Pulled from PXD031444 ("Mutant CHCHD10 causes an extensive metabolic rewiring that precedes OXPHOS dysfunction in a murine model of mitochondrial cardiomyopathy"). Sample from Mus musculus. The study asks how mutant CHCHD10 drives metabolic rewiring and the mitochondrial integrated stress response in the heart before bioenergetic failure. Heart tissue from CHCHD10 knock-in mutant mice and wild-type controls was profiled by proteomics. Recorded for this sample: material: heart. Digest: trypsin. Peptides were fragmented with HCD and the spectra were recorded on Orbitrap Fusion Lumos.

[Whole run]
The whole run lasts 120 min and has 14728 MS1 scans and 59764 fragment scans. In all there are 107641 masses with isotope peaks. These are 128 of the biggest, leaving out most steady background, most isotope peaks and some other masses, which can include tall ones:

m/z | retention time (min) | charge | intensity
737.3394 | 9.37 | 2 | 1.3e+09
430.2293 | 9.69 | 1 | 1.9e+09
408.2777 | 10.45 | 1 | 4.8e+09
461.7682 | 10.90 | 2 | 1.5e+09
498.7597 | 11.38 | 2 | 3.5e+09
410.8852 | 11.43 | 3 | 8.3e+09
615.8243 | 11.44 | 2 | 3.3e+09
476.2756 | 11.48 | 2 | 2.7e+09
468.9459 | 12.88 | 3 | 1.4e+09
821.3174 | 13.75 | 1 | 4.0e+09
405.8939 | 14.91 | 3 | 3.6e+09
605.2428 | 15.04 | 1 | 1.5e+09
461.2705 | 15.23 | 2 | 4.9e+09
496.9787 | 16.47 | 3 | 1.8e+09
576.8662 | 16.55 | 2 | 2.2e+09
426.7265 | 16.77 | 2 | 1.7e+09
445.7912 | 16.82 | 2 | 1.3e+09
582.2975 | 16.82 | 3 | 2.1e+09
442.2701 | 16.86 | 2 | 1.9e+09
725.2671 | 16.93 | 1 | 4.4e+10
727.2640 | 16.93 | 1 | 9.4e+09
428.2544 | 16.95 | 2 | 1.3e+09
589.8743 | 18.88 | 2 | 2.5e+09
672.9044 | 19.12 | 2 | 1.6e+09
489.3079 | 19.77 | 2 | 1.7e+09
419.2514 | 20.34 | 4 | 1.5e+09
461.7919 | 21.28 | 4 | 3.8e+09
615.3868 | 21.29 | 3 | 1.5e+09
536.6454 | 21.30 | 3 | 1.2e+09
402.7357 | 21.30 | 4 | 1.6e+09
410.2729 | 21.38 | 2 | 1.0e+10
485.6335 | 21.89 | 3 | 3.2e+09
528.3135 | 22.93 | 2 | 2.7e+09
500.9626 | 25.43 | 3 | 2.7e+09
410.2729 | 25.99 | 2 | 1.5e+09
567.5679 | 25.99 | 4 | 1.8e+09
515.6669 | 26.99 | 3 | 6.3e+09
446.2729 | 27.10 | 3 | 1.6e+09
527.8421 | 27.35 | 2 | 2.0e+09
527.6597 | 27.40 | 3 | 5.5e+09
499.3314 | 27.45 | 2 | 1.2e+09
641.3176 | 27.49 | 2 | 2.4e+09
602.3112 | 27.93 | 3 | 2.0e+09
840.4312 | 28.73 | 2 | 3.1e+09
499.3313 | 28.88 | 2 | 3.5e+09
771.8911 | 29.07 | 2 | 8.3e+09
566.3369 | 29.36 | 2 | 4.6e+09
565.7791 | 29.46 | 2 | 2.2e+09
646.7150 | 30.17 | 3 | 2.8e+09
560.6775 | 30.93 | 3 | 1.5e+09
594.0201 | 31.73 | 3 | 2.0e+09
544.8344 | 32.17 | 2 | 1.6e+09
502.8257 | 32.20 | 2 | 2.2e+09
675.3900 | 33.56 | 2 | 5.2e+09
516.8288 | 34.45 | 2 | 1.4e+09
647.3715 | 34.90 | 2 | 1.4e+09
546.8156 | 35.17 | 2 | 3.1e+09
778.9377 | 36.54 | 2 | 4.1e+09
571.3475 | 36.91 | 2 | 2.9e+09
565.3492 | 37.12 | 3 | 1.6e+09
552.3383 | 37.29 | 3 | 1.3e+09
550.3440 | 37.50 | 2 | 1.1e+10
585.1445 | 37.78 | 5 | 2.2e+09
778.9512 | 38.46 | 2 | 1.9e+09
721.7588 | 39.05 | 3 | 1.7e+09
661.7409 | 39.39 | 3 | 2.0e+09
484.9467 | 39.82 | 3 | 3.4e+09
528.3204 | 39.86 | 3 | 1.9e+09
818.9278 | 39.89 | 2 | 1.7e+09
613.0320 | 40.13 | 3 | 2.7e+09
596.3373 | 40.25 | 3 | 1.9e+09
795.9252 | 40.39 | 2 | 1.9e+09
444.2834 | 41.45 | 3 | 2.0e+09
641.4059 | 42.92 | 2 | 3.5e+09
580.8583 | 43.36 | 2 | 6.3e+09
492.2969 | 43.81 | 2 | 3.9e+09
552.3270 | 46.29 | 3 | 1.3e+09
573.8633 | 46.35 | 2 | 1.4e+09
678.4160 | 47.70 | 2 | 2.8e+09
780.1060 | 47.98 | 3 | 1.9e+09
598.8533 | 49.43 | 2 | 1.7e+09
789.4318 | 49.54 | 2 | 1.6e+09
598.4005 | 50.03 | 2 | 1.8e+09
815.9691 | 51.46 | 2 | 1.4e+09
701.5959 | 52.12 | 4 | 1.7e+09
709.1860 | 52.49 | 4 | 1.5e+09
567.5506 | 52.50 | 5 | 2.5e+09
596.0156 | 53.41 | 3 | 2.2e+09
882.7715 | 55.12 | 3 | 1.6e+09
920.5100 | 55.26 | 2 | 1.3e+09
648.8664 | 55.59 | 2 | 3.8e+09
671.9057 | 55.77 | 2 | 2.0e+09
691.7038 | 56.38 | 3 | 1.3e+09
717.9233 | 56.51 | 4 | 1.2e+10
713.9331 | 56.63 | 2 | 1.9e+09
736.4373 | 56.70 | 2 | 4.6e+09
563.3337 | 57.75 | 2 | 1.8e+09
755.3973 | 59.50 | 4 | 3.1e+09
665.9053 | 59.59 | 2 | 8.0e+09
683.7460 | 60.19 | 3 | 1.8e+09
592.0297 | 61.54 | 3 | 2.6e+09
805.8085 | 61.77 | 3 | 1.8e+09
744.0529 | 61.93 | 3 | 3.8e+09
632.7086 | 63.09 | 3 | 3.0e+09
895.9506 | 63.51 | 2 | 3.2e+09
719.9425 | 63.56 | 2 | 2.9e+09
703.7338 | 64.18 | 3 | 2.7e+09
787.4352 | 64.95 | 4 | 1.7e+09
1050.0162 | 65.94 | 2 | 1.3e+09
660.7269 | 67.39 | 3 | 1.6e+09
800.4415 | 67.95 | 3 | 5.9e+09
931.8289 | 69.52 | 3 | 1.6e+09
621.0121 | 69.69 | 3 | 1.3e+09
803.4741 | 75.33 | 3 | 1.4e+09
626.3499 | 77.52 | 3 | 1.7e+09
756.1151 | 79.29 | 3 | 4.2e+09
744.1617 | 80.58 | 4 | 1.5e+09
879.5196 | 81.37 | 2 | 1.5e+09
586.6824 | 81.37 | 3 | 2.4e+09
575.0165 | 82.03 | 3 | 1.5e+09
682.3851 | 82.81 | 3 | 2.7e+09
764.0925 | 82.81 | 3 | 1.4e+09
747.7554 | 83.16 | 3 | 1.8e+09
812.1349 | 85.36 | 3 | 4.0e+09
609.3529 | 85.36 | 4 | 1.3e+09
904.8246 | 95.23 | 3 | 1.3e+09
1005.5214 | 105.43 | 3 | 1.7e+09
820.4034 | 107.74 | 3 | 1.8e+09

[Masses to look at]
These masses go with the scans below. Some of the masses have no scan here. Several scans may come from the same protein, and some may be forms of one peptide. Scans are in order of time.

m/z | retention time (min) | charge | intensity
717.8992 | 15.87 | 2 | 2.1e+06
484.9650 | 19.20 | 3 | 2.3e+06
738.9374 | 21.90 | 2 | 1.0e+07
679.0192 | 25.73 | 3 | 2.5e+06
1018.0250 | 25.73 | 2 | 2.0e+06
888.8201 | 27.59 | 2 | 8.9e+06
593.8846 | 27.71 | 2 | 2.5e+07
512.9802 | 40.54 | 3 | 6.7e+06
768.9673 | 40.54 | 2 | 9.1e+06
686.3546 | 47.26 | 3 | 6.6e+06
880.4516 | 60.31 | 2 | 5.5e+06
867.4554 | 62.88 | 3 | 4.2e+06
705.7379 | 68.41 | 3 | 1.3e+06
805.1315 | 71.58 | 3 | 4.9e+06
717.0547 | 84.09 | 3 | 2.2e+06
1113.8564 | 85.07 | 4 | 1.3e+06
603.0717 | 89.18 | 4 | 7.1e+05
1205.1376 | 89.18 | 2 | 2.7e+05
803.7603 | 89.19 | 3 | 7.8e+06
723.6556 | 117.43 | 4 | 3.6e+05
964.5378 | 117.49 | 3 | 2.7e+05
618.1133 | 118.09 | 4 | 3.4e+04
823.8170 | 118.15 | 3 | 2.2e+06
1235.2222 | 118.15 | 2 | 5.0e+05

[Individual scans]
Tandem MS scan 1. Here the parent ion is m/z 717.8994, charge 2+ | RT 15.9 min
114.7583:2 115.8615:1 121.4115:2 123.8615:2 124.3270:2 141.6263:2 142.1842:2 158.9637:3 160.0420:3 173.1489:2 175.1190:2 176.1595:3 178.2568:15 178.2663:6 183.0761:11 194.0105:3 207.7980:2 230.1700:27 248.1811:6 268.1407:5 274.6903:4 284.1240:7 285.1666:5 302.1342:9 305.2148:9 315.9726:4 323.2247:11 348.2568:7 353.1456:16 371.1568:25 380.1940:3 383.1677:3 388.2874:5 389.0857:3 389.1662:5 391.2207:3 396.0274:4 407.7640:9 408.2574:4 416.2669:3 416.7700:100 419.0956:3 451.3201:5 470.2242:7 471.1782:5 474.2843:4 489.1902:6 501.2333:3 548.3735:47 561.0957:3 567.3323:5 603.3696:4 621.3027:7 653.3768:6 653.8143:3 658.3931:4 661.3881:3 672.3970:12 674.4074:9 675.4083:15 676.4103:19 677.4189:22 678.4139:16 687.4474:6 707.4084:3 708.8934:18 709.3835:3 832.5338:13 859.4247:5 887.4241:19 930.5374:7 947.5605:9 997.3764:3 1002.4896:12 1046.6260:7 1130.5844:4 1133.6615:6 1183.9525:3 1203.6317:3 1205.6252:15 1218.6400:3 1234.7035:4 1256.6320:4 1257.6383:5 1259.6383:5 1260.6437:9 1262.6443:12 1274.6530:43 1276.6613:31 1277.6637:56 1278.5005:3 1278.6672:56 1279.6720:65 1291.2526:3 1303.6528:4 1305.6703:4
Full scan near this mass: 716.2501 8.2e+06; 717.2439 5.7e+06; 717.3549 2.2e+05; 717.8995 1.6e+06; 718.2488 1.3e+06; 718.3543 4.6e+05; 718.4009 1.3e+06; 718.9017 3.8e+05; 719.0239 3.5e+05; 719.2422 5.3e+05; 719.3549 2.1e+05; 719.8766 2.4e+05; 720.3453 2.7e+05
Explained peaks: 451.3201: y1 +K(tmtpro) | 548.3735: y2 +P | 832.5338: y4 +QR | 947.5605: y5 +D | 474.2843: y5++ | 1046.6260: y6 +V | 1133.6615: y7 +S | 567.3323: y7++ | 1234.7035: y8 +T | 653.3768: y9++ +A | 302.1342: b3 +(ac)-SAT | 389.1662: b4 +S | 887.4241: b8 | 687.4474: y3-NH3 | 930.5374: y5-NH3 | 183.0761: b2-H2O | 284.1240: b3-H2O | 371.1568: b4-H2O | 470.2242: b5-H2O | 859.4247: a8 | 708.8934: precursor-H2O++ | 709.3835: precursor-NH3++ | 305.2148: intact tag
Assignment: (ac)-SATSVDQRPK(tmtpro)
Assignment confidence: high
Source protein: YTH domain-containing family protein 3 (Ythdf3, Q8BYK6)

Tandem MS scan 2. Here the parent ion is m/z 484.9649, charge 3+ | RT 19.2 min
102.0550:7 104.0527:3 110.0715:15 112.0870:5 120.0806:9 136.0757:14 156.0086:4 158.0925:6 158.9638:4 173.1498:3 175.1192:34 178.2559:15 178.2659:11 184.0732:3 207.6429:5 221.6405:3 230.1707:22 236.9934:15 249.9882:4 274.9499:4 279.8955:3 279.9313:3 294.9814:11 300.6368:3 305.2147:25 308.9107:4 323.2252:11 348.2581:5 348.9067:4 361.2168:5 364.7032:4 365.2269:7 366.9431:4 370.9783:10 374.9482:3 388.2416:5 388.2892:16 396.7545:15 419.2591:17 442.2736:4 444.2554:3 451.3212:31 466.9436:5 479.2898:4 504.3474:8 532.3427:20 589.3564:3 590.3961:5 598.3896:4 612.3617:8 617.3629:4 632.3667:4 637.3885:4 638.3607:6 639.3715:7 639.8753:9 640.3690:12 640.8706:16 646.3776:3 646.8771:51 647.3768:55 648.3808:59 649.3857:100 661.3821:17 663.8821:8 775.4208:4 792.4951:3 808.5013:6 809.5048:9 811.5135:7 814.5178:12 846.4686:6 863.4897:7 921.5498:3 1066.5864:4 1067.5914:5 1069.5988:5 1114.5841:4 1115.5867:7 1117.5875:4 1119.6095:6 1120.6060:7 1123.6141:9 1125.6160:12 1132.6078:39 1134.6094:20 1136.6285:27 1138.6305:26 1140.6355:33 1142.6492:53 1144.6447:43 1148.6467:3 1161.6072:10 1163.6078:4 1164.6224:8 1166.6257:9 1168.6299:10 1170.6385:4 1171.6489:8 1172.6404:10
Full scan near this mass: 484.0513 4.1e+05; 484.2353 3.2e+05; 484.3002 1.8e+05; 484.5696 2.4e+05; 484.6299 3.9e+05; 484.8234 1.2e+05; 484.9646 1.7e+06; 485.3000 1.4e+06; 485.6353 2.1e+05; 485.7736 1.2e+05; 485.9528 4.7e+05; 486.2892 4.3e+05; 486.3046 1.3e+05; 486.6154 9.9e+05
Explained peaks: 175.1192: y1 +R | 792.4951: y4 +NAK(tmtpro) | 396.7545: y4++ | 921.5498: y5 +E | 419.2591: b1 +(tmtpro)-N | 532.3427: b2 +L | 661.3821: b3 +E | 775.4208: b4 +N | 846.4686: b5 +A | 639.8753: b6++ +K(tmtpro) | 158.0925: y1-NH3 | 590.3961: y2-NH3 | 388.2416: y4-NH3++ | 504.3474: a2 | 479.2898: precursor-NH3+++ | 102.0550: imm E | 112.0870: imm R-NH3 | 305.2147: intact tag
Assignment: (tmtpro)-NLENAK(tmtpro)R
Assignment confidence: fairly high
Source protein: 4'-phosphopantetheine phosphatase (Pank4, Q80YV4)

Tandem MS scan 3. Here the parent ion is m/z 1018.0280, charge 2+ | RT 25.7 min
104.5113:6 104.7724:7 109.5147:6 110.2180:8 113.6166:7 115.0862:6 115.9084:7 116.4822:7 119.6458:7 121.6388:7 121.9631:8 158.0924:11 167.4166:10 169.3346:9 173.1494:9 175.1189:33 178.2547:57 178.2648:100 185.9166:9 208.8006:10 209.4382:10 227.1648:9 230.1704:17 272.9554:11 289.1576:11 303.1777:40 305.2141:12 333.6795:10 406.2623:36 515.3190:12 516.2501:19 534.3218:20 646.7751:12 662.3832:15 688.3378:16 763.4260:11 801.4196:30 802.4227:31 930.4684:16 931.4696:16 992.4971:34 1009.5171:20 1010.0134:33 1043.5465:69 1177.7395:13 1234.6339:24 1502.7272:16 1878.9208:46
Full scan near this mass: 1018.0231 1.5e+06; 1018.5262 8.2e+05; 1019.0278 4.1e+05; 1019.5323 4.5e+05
Explained peaks: 175.1189: y1 +R | 303.1777: y2 +Q | 688.3378: y5 +QQE | 801.4196: y6 +L | 930.4684: y7 +E | 1043.5465: y8 +I | 406.2623: b1 +(tmtpro)-T | 534.3218: b2 +Q | 662.3832: b3 +Q | 763.4260: b4 +T | 992.4971: b6 +ND | 1234.6339: b8 +IE | 158.0924: y1-NH3 | 1009.5171: precursor-NH3++ | 305.2141: intact tag | 931.4696: y7 13C | 1010.0134: precursor-NH3++ 13C
Assignment: (tmtpro)-TQQTNDIELQQEQR
Assignment confidence: high
Source protein: Beta-mannosidase (Manba, Q8K2I4)

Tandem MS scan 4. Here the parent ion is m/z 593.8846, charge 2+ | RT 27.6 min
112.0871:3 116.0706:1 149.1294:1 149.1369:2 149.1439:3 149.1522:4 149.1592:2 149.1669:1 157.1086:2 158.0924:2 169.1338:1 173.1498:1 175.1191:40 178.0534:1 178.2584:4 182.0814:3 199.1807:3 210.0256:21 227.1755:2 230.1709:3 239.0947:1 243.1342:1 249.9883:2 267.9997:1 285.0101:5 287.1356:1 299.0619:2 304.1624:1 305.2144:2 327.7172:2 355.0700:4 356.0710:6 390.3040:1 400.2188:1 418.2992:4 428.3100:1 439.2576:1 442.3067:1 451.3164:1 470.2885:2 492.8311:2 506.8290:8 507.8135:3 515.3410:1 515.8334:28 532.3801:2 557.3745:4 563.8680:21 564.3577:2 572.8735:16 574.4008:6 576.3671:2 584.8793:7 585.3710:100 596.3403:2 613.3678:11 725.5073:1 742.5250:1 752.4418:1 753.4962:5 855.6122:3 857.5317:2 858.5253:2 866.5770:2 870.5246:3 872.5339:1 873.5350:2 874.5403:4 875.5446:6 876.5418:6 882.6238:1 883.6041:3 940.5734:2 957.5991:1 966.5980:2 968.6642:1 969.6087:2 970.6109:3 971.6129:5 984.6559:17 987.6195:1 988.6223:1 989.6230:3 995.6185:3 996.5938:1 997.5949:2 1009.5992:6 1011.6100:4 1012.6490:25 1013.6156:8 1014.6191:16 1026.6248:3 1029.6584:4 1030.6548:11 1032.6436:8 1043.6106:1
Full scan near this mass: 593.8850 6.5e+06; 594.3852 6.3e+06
Explained peaks: 175.1191: y1 +R | 304.1624: y2 +E | 613.3678: y5 +PVI | 418.2992: b1 +(tmtpro)-I | 574.4008: b2 +R | 883.6041: b5 +PVI | 442.3067: b5++ | 1012.6490: b6 +E | 506.8290: b6++ | 157.1086: y1-H2O | 158.0924: y1-NH3 | 287.1356: y2-NH3 | 400.2188: y3-NH3 | 596.3403: y5-NH3 | 752.4418: y6-NH3 | 557.3745: b2-NH3 | 753.4962: b4-NH3 | 866.5770: b5-NH3 | 995.6185: b6-NH3 | 390.3040: a1 | 855.6122: a5 | 984.6559: a6 | 584.8793: precursor-H2O++ | 585.3710: precursor-NH3++ | 243.1342: internal-IE | 439.2576: internal-PVIE | 112.0871: imm R-NH3 | 305.2144: intact tag
Assignment: (tmtpro)-IRPVIER
Assignment confidence: low
Source protein: NAD(P)H oxidoreductase RTN4IP1, mitochondrial (Rtn4ip1, Q924D0), if the peptide is right

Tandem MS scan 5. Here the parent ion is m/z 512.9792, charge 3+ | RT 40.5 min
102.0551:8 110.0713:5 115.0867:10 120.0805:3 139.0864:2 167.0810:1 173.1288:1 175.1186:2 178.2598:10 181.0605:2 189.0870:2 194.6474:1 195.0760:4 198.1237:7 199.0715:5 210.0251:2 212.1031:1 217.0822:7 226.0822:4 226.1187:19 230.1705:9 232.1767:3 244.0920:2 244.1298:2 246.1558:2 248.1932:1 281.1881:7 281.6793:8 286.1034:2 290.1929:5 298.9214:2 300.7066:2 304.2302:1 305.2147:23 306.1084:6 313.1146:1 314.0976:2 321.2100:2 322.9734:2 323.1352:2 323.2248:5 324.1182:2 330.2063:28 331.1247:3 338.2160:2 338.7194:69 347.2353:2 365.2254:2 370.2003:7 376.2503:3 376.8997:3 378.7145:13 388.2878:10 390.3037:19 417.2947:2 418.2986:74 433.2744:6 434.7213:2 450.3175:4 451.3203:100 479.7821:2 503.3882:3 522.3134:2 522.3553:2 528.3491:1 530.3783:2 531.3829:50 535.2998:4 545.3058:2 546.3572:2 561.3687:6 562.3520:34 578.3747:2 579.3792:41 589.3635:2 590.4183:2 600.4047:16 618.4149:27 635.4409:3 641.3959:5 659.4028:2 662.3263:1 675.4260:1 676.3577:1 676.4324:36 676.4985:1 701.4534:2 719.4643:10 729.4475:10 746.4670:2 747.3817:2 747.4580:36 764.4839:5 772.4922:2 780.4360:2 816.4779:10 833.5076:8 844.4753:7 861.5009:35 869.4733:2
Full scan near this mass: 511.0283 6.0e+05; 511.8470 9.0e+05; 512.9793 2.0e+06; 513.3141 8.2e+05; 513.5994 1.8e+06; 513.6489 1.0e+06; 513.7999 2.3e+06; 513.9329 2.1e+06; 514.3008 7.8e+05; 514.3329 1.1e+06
Explained peaks: 451.3203: y1 +K(tmtpro) | 579.3792: y2 +Q | 290.1929: y2++ | 676.4324: y3 +P | 338.7194: y3++ | 418.2986: b1 +(tmtpro)-I | 531.3829: b2 +I | 618.4149: b3 +S | 747.4580: b4 +E | 861.5009: b5 +N | 561.3687: y2-H2O | 562.3520: y2-NH3 | 281.6793: y2-NH3++ | 659.4028: y3-NH3 | 330.2063: y3-NH3++ | 600.4047: b3-H2O | 729.4475: b4-H2O | 844.4753: b5-NH3 | 390.3037: a1 | 503.3882: a2 | 590.4183: a3 | 719.4643: a4 | 833.5076: a5 | 189.0870: internal-SE-CO | 198.1237: internal-PQ-CO | 199.0715: internal-SE-H2O | 212.1031: internal-NP | 217.0822: internal-SE | 226.0822: internal-EN-H2O | 226.1187: internal-PQ | 244.0920: internal-EN | 313.1146: internal-SEN-H2O | 331.1247: internal-SEN | 102.0551: imm E | 305.2147: intact tag
Assignment: (tmtpro)-IISENPQK(tmtpro)
Assignment confidence: high
Source protein: Malonate--CoA ligase ACSF3, mitochondrial (Acsf3, Q3URE1)

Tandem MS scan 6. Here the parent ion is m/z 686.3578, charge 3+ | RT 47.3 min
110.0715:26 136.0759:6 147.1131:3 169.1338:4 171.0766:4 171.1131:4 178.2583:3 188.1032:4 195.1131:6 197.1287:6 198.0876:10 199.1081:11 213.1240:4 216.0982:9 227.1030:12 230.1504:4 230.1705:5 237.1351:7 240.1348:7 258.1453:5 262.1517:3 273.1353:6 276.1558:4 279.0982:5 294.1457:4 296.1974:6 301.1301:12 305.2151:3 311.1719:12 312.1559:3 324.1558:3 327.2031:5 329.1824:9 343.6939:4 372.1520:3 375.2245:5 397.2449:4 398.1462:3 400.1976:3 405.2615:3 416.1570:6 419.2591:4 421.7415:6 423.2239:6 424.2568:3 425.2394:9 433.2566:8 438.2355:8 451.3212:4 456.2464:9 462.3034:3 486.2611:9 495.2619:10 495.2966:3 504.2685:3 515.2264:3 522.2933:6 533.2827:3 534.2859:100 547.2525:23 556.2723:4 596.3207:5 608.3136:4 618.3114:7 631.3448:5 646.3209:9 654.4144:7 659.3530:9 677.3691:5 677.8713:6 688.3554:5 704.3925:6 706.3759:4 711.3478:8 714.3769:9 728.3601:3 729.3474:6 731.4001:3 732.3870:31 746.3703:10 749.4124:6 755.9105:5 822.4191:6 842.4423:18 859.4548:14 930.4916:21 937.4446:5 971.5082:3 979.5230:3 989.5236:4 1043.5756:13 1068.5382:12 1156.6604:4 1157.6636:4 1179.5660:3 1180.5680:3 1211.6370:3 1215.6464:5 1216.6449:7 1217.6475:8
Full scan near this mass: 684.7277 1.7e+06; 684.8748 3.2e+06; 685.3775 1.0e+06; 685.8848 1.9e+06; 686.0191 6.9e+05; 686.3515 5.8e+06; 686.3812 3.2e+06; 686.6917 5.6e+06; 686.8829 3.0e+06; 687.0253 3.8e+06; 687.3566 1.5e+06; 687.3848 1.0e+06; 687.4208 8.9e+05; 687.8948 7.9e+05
Explained peaks: 547.2525: y4 | 646.3209: y5 +V | 842.4423: y7 +PV | 1068.5382: y9 +PE | 989.5236: b7 | 495.2619: b7++ | 608.3136: b9++ +PE | 706.3759: b11++ +PV | 755.9105: b12++ +V | 1179.5660: y10-H2O | 421.7415: b6-H2O++ | 971.5082: b7-H2O | 486.2611: b7-H2O++ | 110.0715: imm H | 136.0759: imm Y | 305.2151: intact tag | 1180.5680: y10-H2O 13C
Assignment: GGDPTK(tmtpro)EPEPVVHYDI
Assignment confidence: low
Source protein: NADH dehydrogenase [ubiquinone] 1 beta subcomplex subunit 8, mitochondrial (Ndufb8, Q9D6J5), if the peptide is right

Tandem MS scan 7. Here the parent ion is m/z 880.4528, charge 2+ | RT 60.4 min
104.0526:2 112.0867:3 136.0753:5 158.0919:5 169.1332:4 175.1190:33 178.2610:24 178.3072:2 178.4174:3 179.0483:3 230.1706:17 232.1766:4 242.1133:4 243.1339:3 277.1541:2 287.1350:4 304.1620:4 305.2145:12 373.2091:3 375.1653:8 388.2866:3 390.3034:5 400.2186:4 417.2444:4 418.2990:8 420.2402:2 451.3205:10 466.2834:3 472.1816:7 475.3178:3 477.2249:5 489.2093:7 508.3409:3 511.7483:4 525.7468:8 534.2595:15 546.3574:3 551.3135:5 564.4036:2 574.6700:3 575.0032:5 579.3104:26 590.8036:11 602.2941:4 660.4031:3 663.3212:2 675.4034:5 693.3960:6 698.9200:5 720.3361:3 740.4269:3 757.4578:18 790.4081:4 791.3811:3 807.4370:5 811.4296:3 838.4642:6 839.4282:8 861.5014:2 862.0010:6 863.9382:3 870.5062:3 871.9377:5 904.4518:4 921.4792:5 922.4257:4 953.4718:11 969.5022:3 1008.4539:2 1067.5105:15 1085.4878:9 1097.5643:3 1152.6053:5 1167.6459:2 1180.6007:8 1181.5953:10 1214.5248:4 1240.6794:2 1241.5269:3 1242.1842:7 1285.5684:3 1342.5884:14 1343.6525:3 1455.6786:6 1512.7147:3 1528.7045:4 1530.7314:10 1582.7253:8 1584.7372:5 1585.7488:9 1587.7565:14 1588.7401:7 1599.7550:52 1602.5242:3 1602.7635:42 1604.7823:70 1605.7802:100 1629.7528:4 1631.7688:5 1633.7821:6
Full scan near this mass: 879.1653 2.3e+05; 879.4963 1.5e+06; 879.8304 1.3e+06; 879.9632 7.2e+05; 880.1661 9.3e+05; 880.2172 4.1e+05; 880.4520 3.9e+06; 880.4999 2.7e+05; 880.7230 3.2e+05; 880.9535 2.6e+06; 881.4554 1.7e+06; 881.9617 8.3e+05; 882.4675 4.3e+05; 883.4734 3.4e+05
Explained peaks: 175.1190: y1 +R | 304.1620: y2 +E | 417.2444: y3 +L | 693.3960: y5 +LY | 807.4370: y6 +N | 921.4792: y7 +N | 1181.5953: y9 +PY | 579.3104: b2 +(tmtpro)-Q(-nh3)Y | 839.4282: b4 +PY | 953.4718: b5 +N | 1067.5105: b6 +N | 1180.6007: b7 +L | 1343.6525: b8 +Y | 158.0919: y1-NH3 | 287.1350: y2-NH3 | 400.2186: y3-NH3 | 790.4081: y6-NH3 | 904.4518: y7-NH3 | 534.2595: y8-NH3++ | 551.3135: a2 | 811.4296: a4 | 1152.6053: a7 | 871.9377: precursor-NH3++ | 375.1653: internal-PYN | 489.2093: internal-PYNN | 602.2941: internal-PYNNL | 112.0867: imm R-NH3 | 136.0753: imm Y | 305.2145: intact tag
Assignment: (tmtpro)-Q(-nh3)YPYNNLYLER
Assignment confidence: medium
Source protein: NADH dehydrogenase [ubiquinone] 1 beta subcomplex subunit 8, mitochondrial (Ndufb8, Q9D6J5), if the peptide is right

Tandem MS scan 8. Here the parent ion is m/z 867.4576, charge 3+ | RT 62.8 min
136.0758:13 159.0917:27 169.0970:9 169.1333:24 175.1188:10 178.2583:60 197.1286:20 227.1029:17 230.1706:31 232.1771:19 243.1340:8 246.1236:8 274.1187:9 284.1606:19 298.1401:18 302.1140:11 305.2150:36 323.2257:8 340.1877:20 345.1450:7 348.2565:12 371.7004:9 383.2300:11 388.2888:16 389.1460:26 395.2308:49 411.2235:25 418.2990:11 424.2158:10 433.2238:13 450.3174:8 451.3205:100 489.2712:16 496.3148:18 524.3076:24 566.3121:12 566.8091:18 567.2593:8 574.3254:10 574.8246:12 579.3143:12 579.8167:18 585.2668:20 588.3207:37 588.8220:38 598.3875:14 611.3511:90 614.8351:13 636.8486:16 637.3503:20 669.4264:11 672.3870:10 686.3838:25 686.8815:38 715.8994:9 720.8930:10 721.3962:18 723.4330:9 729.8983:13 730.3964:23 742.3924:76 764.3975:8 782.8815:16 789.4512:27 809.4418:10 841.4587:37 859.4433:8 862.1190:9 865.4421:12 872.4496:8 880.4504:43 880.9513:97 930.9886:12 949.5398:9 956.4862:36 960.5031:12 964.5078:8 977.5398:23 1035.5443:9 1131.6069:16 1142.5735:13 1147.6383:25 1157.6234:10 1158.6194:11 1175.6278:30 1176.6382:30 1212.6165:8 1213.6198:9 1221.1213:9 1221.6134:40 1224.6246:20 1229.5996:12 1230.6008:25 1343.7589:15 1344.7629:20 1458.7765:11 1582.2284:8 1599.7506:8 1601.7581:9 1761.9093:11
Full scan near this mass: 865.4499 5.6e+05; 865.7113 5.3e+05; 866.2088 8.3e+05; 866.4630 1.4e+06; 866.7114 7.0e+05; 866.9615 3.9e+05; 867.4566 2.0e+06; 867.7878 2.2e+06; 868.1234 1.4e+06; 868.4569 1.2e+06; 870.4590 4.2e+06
Explained peaks: 451.3205: y1 +K(tmtpro) | 611.3511: y2 +C(cam) | 742.3924: y3 +M | 371.7004: y3++ | 841.4587: y4 +V | 956.4862: y5 +D | 1142.5735: y6 +W | 1229.5996: y7 +S | 789.4512: b4 | 395.2308: b4++ | 977.5398: b6 +TS | 489.2712: b6++ | 1175.6278: b8 +PT | 588.3207: b8++ | 636.8486: b9++ +P | 686.3838: b10++ +V | 1458.7765: b11 +S | 729.8983: b11++ | 880.4504: b13++ +WD | 960.5031: b6-NH3 | 1157.6234: b8-H2O | 1158.6194: b8-NH3 | 579.3143: b8-H2O++ | 720.8930: b11-H2O++ | 949.5398: a6 | 1147.6383: a8 | 284.1606: internal-PVS | 389.1460: internal-SWD | 585.2668: internal-PVSWD | 159.0917: imm W | 305.2150: intact tag | 588.8220: b8++ 13C | 637.3503: b9++ 13C | 686.8815: b10++ 13C | 1176.6382: b8 13C
Assignment: (tmtpro)-NRVDTSPTPVSWDVMC(cam)K(tmtpro)
Assignment confidence: high
Source protein: NADH dehydrogenase [ubiquinone] 1 beta subcomplex subunit 8, mitochondrial (Ndufb8, Q9D6J5)

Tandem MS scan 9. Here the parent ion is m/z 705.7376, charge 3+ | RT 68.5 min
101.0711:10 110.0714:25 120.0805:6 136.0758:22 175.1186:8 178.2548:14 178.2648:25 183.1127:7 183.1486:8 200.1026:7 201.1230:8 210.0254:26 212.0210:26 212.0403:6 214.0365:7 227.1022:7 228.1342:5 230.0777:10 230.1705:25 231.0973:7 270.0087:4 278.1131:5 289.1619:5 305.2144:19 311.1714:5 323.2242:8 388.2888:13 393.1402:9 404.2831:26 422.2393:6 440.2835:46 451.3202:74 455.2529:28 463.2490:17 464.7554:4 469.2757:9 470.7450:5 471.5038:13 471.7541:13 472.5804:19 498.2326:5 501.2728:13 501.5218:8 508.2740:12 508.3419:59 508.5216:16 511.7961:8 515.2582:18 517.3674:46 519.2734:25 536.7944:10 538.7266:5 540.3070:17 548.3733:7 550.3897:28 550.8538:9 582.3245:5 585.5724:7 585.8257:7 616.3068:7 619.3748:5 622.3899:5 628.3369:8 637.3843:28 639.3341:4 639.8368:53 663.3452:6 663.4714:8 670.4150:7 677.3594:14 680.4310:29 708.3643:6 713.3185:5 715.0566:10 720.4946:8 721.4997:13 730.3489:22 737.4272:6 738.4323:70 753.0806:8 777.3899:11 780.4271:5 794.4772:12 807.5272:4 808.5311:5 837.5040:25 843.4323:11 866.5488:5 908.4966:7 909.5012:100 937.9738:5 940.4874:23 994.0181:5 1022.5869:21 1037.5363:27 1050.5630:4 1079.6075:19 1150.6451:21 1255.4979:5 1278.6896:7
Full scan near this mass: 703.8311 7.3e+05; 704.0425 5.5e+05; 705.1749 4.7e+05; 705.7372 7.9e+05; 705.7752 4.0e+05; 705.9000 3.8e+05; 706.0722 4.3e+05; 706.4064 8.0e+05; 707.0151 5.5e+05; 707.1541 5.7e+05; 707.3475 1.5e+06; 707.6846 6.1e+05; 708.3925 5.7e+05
Explained peaks: 451.3202: y1 +K(tmtpro) | 508.3419: y2 +G | 637.3843: y3 +E | 738.4323: y4 +T | 837.5040: y5 +V | 404.2831: b1 +(tmtpro)-V | 517.3674: b2 +L | 680.4310: b3 +Y | 794.4772: b4 +N | 909.5012: b5 +D | 1022.5869: b6 +L | 1079.6075: b7 +G | 1150.6451: b8 +A | 619.3748: y3-H2O | 393.1402: internal-YND | 101.0711: imm Q | 136.0758: imm Y | 305.2144: intact tag
Assignment: (tmtpro)-VLYNDLGAQVTEGK(tmtpro)
Assignment confidence: high
Source protein: Utrophin (Utrn, E9Q6R7)

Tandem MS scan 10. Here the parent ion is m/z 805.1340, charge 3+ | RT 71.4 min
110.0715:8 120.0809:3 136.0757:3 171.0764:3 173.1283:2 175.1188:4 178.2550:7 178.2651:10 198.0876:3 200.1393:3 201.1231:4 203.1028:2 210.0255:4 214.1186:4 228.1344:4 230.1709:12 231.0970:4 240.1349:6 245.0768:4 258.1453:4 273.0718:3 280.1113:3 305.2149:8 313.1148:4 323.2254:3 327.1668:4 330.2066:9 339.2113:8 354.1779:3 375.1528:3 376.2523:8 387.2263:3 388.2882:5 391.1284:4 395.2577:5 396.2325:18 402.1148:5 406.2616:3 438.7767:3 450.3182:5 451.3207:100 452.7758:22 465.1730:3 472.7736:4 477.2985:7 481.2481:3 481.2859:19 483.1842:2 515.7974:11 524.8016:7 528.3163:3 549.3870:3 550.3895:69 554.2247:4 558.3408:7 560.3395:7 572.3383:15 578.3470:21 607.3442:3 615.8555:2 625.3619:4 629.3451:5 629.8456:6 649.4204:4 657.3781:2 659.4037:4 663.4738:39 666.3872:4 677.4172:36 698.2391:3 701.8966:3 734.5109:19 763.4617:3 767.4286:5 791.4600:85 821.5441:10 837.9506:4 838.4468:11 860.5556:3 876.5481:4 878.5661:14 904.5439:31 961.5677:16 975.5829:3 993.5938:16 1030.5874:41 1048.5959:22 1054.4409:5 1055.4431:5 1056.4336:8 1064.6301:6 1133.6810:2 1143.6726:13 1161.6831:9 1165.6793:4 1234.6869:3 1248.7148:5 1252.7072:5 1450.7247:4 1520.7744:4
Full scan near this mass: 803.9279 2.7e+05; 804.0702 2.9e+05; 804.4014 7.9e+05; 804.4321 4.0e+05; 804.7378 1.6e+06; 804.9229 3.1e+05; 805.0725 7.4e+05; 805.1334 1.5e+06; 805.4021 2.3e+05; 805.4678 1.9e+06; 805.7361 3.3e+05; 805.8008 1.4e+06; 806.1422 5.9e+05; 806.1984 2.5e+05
Explained peaks: 451.3207: y1 +K(tmtpro) | 550.3895: y2 +V | 663.4738: y3 +L | 734.5109: y4 +A | 821.5441: y5 +S | 878.5661: y6 +G | 993.5938: y7 +D | 1064.6301: y8 +A | 1165.6793: y9 +T | 1252.7072: y10 +S | 376.2523: b1 +(tmtpro)-A | 477.2985: b2 +T | 578.3470: b3 +T | 677.4172: b4 +V | 791.4600: b5 +N | 904.5439: b6 +I | 961.5677: b7 +G | 1048.5959: b8 +S | 1161.6831: b9 +I | 1248.7148: b10 +S | 860.5556: y6-H2O | 975.5829: y7-H2O | 560.3395: b3-H2O | 659.4037: b4-H2O | 1030.5874: b8-H2O | 1143.6726: b9-H2O | 649.4204: a4 | 763.4617: a5 | 876.5481: a6 | 1133.6810: a9 | 173.1283: internal-TV-CO | 200.1393: internal-NI-CO | 201.1231: internal-TV | 203.1028: internal-TT | 214.1186: internal-VN | 228.1344: internal-NI | 240.1349: internal-IGS-H2O | 258.1453: internal-IGS | 375.1528: internal-STAD | 305.2149: intact tag
Assignment: (tmtpro)-ATTVNIGSISTADGSALVK(tmtpro)
Assignment confidence: high
Source protein: Exosome complex component RRP43 (Exosc8, Q9D753)

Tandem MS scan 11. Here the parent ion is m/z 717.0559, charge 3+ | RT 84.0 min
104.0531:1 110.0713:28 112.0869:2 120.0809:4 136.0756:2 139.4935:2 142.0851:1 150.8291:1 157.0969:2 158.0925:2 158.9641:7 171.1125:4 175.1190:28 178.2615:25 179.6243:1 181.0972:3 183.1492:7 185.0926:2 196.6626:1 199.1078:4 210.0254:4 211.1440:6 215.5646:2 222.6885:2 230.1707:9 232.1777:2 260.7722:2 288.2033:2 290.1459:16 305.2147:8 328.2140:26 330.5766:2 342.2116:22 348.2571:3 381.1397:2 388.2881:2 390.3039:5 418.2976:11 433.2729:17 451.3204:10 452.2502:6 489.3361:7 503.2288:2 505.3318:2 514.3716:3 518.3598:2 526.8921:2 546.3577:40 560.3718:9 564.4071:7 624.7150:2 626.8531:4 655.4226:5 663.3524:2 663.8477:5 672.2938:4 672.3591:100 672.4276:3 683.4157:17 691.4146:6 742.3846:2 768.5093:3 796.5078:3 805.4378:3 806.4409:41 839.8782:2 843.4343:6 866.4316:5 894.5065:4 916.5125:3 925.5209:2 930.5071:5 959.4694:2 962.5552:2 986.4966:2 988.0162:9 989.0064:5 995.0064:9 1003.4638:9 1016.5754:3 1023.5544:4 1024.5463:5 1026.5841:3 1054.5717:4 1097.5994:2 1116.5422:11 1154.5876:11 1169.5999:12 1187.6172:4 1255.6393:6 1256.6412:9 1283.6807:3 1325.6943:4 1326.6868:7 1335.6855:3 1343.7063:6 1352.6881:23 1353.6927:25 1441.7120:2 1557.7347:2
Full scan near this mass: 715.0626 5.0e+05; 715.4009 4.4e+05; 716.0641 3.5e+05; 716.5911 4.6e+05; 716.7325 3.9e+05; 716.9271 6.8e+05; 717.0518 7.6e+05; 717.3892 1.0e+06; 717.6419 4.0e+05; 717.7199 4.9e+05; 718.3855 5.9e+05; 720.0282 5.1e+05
Explained peaks: 175.1190: y1 +R | 290.1459: y2 +D | 1343.7063: y11 | 672.3591: y11++ | 866.4316: y15++ | 418.2976: b1 +(tmtpro)-I | 489.3361: b2 +A | 560.3718: b3 +A | 691.4146: b4 +M | 806.4409: b5 +D | 1016.5754: b7 +PI | 930.5071: b14++ | 988.0162: b15++ +D | 158.0925: y1-NH3 | 742.3846: y6-NH3 | 843.4343: y7-NH3 | 1003.4638: y8-NH3 | 1116.5422: y9-NH3 | 1325.6943: y11-H2O | 1326.6868: y11-NH3 | 663.3524: y11-H2O++ | 663.8477: y11-NH3++ | 1441.7120: y12-NH3 | 390.3039: a1 | 104.0531: imm M | 112.0869: imm R-NH3 | 305.2147: intact tag
Assignment: (tmtpro)-IAAMDPIIC(cam)TALREDR
Assignment confidence: high
Source protein: 4'-phosphopantetheine phosphatase (Pank4, Q80YV4)

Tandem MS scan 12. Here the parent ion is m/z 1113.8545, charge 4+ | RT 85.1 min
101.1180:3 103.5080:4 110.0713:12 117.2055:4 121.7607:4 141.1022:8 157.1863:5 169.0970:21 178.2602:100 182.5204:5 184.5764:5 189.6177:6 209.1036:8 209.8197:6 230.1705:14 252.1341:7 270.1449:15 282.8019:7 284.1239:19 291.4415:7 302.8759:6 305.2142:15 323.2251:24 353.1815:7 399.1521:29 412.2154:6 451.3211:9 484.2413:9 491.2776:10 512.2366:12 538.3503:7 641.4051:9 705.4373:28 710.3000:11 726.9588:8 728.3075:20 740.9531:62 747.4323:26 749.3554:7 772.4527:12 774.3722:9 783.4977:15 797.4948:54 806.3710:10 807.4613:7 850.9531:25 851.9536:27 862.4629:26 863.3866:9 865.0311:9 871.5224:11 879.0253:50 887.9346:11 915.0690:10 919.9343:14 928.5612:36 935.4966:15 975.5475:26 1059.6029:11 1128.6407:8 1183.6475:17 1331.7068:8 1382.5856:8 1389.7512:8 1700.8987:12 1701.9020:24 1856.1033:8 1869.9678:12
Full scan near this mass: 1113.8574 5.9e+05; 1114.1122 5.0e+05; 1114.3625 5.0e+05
Explained peaks: no assignments
Assignment: not identified
Some peaks fit a peptide that may have been co-isolated: (tmtpro)-K(tmtpro)GSITSVQAIYVPADDLTDPAPATTFAHLDATTVLSR, charge 4, m/z 1113.60; its peaks: 747.4323: y7 | 862.4629: y8 | 975.5475: y9 | 1183.6475: y11 | 1700.8987: y16 | 1856.1033: b12

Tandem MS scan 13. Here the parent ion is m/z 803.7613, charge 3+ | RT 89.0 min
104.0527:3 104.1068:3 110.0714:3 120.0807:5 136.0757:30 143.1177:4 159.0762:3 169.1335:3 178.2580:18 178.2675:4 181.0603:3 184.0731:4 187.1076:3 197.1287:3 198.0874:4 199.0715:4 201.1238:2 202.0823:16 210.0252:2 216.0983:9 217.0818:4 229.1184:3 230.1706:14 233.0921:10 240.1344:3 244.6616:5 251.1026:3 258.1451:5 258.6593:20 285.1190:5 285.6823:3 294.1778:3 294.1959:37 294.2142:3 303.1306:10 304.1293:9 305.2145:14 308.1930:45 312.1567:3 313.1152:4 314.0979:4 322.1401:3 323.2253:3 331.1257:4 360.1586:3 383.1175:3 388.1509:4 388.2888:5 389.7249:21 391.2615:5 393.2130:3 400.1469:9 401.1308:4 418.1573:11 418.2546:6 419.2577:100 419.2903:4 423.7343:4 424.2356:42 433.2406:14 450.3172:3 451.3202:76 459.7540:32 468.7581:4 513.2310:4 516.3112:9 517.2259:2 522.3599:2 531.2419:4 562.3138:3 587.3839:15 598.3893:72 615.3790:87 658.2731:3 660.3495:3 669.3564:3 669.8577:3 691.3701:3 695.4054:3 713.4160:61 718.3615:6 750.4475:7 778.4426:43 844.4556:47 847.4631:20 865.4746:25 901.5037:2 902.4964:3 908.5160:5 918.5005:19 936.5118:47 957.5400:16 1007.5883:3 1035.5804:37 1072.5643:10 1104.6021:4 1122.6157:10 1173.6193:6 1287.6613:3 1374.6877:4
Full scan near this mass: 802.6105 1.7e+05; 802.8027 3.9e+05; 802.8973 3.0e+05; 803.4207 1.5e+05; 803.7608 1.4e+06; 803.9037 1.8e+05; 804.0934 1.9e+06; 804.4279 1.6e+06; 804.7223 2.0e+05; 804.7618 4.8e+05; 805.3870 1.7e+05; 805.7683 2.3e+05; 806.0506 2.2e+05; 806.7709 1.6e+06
Explained peaks: 451.3202: y1 +K(tmtpro) | 598.3893: y2 +F | 713.4160: y3 +D | 844.4556: y4 +M | 957.5400: y5 +L | 1072.5643: y6 +D | 1173.6193: y7 +T | 1287.6613: y8 +N | 1374.6877: y9 +S | 419.2577: b1 +(tmtpro)-N | 516.3112: b2 +P | 615.3790: b3 +V | 778.4426: b4 +Y | 865.4746: b5 +S | 936.5118: b6 +A | 1035.5804: b7 +V | 1122.6157: b8 +S | 695.4054: y3-H2O | 847.4631: b5-H2O | 918.5005: b6-H2O | 1104.6021: b8-H2O | 391.2615: a1 | 587.3839: a3 | 750.4475: a4 | 908.5160: a6 | 1007.5883: a7 | 159.0762: internal-SA | 169.1335: internal-PV-CO | 184.0731: internal-SN-H2O | 187.1076: internal-VS | 197.1287: internal-PV | 198.0874: internal-NT-H2O | 199.0715: internal-TD-H2O | 201.1238: internal-DL-CO | 202.0823: internal-SN | 216.0983: internal-NT | 217.0818: internal-TD | 229.1184: internal-DL | 233.0921: internal-YS-H2O | 240.1344: internal-SAV-H2O | 251.1026: internal-YS | 258.1451: internal-SAV | 285.1190: internal-SNT-H2O | 303.1306: internal-SNT | 304.1293: internal-YSA-H2O | 313.1152: internal-NTD-H2O | 322.1401: internal-YSA | 331.1257: internal-NTD | 360.1586: internal-DLM | 418.1573: internal-SNTD | 104.0527: imm M | 120.0807: imm F | 136.0757: imm Y | 305.2145: intact tag
Assignment: (tmtpro)-NPVYSAVSNTDLMDFK(tmtpro)
Assignment confidence: high
Source protein: Natriuretic peptides A (Nppa, P05125)

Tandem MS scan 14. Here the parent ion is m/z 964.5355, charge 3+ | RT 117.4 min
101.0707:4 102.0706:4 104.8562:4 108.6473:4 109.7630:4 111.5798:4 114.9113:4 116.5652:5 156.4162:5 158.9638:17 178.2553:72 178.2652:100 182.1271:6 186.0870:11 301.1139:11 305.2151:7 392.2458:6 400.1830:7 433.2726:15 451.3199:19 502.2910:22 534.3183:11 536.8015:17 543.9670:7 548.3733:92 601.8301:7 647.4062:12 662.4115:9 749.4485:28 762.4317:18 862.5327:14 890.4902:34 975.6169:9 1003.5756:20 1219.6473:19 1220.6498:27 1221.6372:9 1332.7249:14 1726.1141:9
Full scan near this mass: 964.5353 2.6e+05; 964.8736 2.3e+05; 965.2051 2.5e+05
Explained peaks: 451.3199: y1 +K(tmtpro) | 548.3733: y2 +P | 662.4115: y3 +N | 749.4485: y4 +S | 862.5327: y5 +L | 975.6169: y6 +L | 433.2726: b1 +(tmtpro)-Q | 534.3183: b2 +T | 647.4062: b3 +L | 762.4317: b4 +D | 890.4902: b5 +Q | 1003.5756: b6 +L | 1219.6473: b8 +SE | 1332.7249: b9 +I | 186.0870: internal-GQ | 301.1139: internal-GQD | 400.1830: internal-GQDV | 101.0707: imm Q | 305.2151: intact tag | 1220.6498: b8 13C
Assignment: (tmtpro)-QTLDQLSEIGQDVGQLLSNPK(tmtpro)
Assignment confidence: high
Source protein: Utrophin (Utrn, E9Q6R7)

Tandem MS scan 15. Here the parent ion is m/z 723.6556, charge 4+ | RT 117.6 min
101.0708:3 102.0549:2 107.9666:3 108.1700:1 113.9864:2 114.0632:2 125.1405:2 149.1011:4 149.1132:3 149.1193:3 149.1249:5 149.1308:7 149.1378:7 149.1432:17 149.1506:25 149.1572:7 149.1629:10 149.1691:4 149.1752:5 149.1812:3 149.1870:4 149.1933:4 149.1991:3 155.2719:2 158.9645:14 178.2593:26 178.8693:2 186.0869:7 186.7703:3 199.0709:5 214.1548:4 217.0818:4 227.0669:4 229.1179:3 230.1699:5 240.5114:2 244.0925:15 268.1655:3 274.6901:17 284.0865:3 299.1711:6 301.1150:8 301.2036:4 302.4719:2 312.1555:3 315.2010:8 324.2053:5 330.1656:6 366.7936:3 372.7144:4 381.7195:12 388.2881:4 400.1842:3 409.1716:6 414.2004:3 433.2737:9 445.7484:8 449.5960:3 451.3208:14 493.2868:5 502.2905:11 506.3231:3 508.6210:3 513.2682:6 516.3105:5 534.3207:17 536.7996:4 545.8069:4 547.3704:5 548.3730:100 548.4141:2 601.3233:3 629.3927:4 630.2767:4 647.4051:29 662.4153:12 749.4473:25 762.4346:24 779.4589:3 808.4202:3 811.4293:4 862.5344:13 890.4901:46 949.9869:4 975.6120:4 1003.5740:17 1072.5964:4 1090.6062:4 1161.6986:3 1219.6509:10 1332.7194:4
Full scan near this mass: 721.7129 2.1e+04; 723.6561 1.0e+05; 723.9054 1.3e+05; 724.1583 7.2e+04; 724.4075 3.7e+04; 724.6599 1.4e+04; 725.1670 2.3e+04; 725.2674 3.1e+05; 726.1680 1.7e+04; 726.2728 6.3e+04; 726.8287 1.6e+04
The same neutral mass as scan 14, in a different charge state and at about the same time. The peaks in common include that scan's b6, b8, y1, y2, y3, y4, y5 and y6.
Explained peaks: 451.3208: y1 +K(tmtpro) | 548.3730: y2 +P | 274.6901: y2++ | 662.4153: y3 +N | 749.4473: y4 +S | 862.5344: y5 +L | 975.6120: y6 +L | 433.2737: b1 +(tmtpro)-Q | 534.3207: b2 +T | 647.4051: b3 +L | 762.4346: b4 +D | 890.4901: b5 +Q | 1003.5740: b6 +L | 1090.6062: b7 +S | 1219.6509: b8 +E | 516.3105: b2-H2O | 629.3927: b3-H2O | 1072.5964: b7-H2O | 506.3231: a2 | 186.0869: internal-GQ | 199.0709: internal-SE-H2O | 217.0818: internal-SE | 229.1179: internal-LD | 244.0925: internal-DQ | 299.1711: internal-IGQ | 301.1150: internal-GQD | 312.1555: internal-TLD-H2O | 330.1656: internal-TLD | 400.1842: internal-GQDV | 414.2004: internal-IGQD | 101.0708: imm Q | 102.0549: imm E
Assignment: (tmtpro)-QTLDQLSEIGQDVGQLLSNPK(tmtpro)
Assignment confidence: high
Source protein: Utrophin (Utrn, E9Q6R7)

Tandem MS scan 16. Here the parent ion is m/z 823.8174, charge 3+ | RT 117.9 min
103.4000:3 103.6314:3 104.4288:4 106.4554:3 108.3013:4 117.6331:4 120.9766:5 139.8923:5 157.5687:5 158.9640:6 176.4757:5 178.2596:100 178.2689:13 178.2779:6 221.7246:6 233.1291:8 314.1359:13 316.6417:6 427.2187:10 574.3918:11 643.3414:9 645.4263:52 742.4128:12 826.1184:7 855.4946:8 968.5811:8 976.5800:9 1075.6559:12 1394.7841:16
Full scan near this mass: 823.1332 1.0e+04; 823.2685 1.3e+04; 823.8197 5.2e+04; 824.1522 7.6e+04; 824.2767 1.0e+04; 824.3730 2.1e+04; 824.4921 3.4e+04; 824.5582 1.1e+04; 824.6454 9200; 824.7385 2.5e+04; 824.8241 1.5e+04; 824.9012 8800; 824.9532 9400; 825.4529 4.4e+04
Explained peaks: 643.3414: y5 | 742.4128: y6 +V | 855.4946: y7 +L | 968.5811: y8 +L | 1394.7841: y12 | 574.3918: b3 +(tmtpro)-GVL | 645.4263: b4 +A | 976.5800: b7 +PYA | 1075.6559: b8 +V | 314.1359: internal-PSE | 427.2187: internal-PSEL
Assignment: (tmtpro)-GVLAPYAVPSELLLVEEIPR
Assignment confidence: fairly high
Source protein: Malonate--CoA ligase ACSF3, mitochondrial (Acsf3, Q3URE1)

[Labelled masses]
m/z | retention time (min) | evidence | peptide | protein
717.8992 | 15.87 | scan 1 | (ac)-SATSVDQRPK(tmtpro) | Ythdf3
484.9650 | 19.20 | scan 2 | (tmtpro)-NLENAK(tmtpro)R | Pank4
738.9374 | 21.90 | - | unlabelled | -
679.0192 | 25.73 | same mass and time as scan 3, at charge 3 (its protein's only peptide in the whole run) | (tmtpro)-TQQTNDIELQQEQR | Manba (rests on one peptide)
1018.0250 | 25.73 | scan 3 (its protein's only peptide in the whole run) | (tmtpro)-TQQTNDIELQQEQR | Manba (rests on one peptide)
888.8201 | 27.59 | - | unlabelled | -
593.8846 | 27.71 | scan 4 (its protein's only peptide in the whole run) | (tmtpro)-IRPVIER (uncertain) | Rtn4ip1, if the peptide is right (rests on one peptide)
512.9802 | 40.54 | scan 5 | (tmtpro)-IISENPQK(tmtpro) | Acsf3
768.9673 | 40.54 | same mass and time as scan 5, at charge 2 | (tmtpro)-IISENPQK(tmtpro) | Acsf3
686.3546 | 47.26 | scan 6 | GGDPTK(tmtpro)EPEPVVHYDI (only a guess) | Ndufb8, if the peptide is right
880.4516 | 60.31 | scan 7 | (tmtpro)-Q(-nh3)YPYNNLYLER (uncertain) | Ndufb8, if the peptide is right
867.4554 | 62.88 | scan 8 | (tmtpro)-NRVDTSPTPVSWDVMC(cam)K(tmtpro) | Ndufb8
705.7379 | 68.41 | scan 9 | (tmtpro)-VLYNDLGAQVTEGK(tmtpro) | Utrn
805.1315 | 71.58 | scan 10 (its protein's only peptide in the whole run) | (tmtpro)-ATTVNIGSISTADGSALVK(tmtpro) | Exosc8 (rests on one peptide)
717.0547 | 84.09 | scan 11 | (tmtpro)-IAAMDPIIC(cam)TALREDR | Pank4
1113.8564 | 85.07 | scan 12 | unlabelled | -
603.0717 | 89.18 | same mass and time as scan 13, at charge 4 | (tmtpro)-NPVYSAVSNTDLMDFK(tmtpro) | Nppa
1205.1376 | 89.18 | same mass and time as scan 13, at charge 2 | (tmtpro)-NPVYSAVSNTDLMDFK(tmtpro) | Nppa
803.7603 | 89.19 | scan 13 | (tmtpro)-NPVYSAVSNTDLMDFK(tmtpro) | Nppa
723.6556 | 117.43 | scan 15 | (tmtpro)-QTLDQLSEIGQDVGQLLSNPK(tmtpro) | Utrn
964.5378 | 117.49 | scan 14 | (tmtpro)-QTLDQLSEIGQDVGQLLSNPK(tmtpro) | Utrn
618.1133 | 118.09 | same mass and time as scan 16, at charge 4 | (tmtpro)-GVLAPYAVPSELLLVEEIPR | Acsf3
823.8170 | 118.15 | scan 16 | (tmtpro)-GVLAPYAVPSELLLVEEIPR | Acsf3
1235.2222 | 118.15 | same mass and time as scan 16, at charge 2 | (tmtpro)-GVLAPYAVPSELLLVEEIPR | Acsf3

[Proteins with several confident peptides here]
- Scans 2 and 11: 2 peptides of 4'-phosphopantetheine phosphatase (Pank4, Q80YV4). These scans cover residues 30-36 and 672-687 of its 820 residues.
- Scans 5 and 16: 2 peptides of Malonate--CoA ligase ACSF3, mitochondrial (Acsf3, Q3URE1). These scans cover residues 388-395 and 537-556 of its 583 residues.
- Scans 9, 14 and 15: 2 peptides of Utrophin (Utrn, E9Q6R7). These scans cover residues 585-605 and 1523-1536 of its 3430 residues.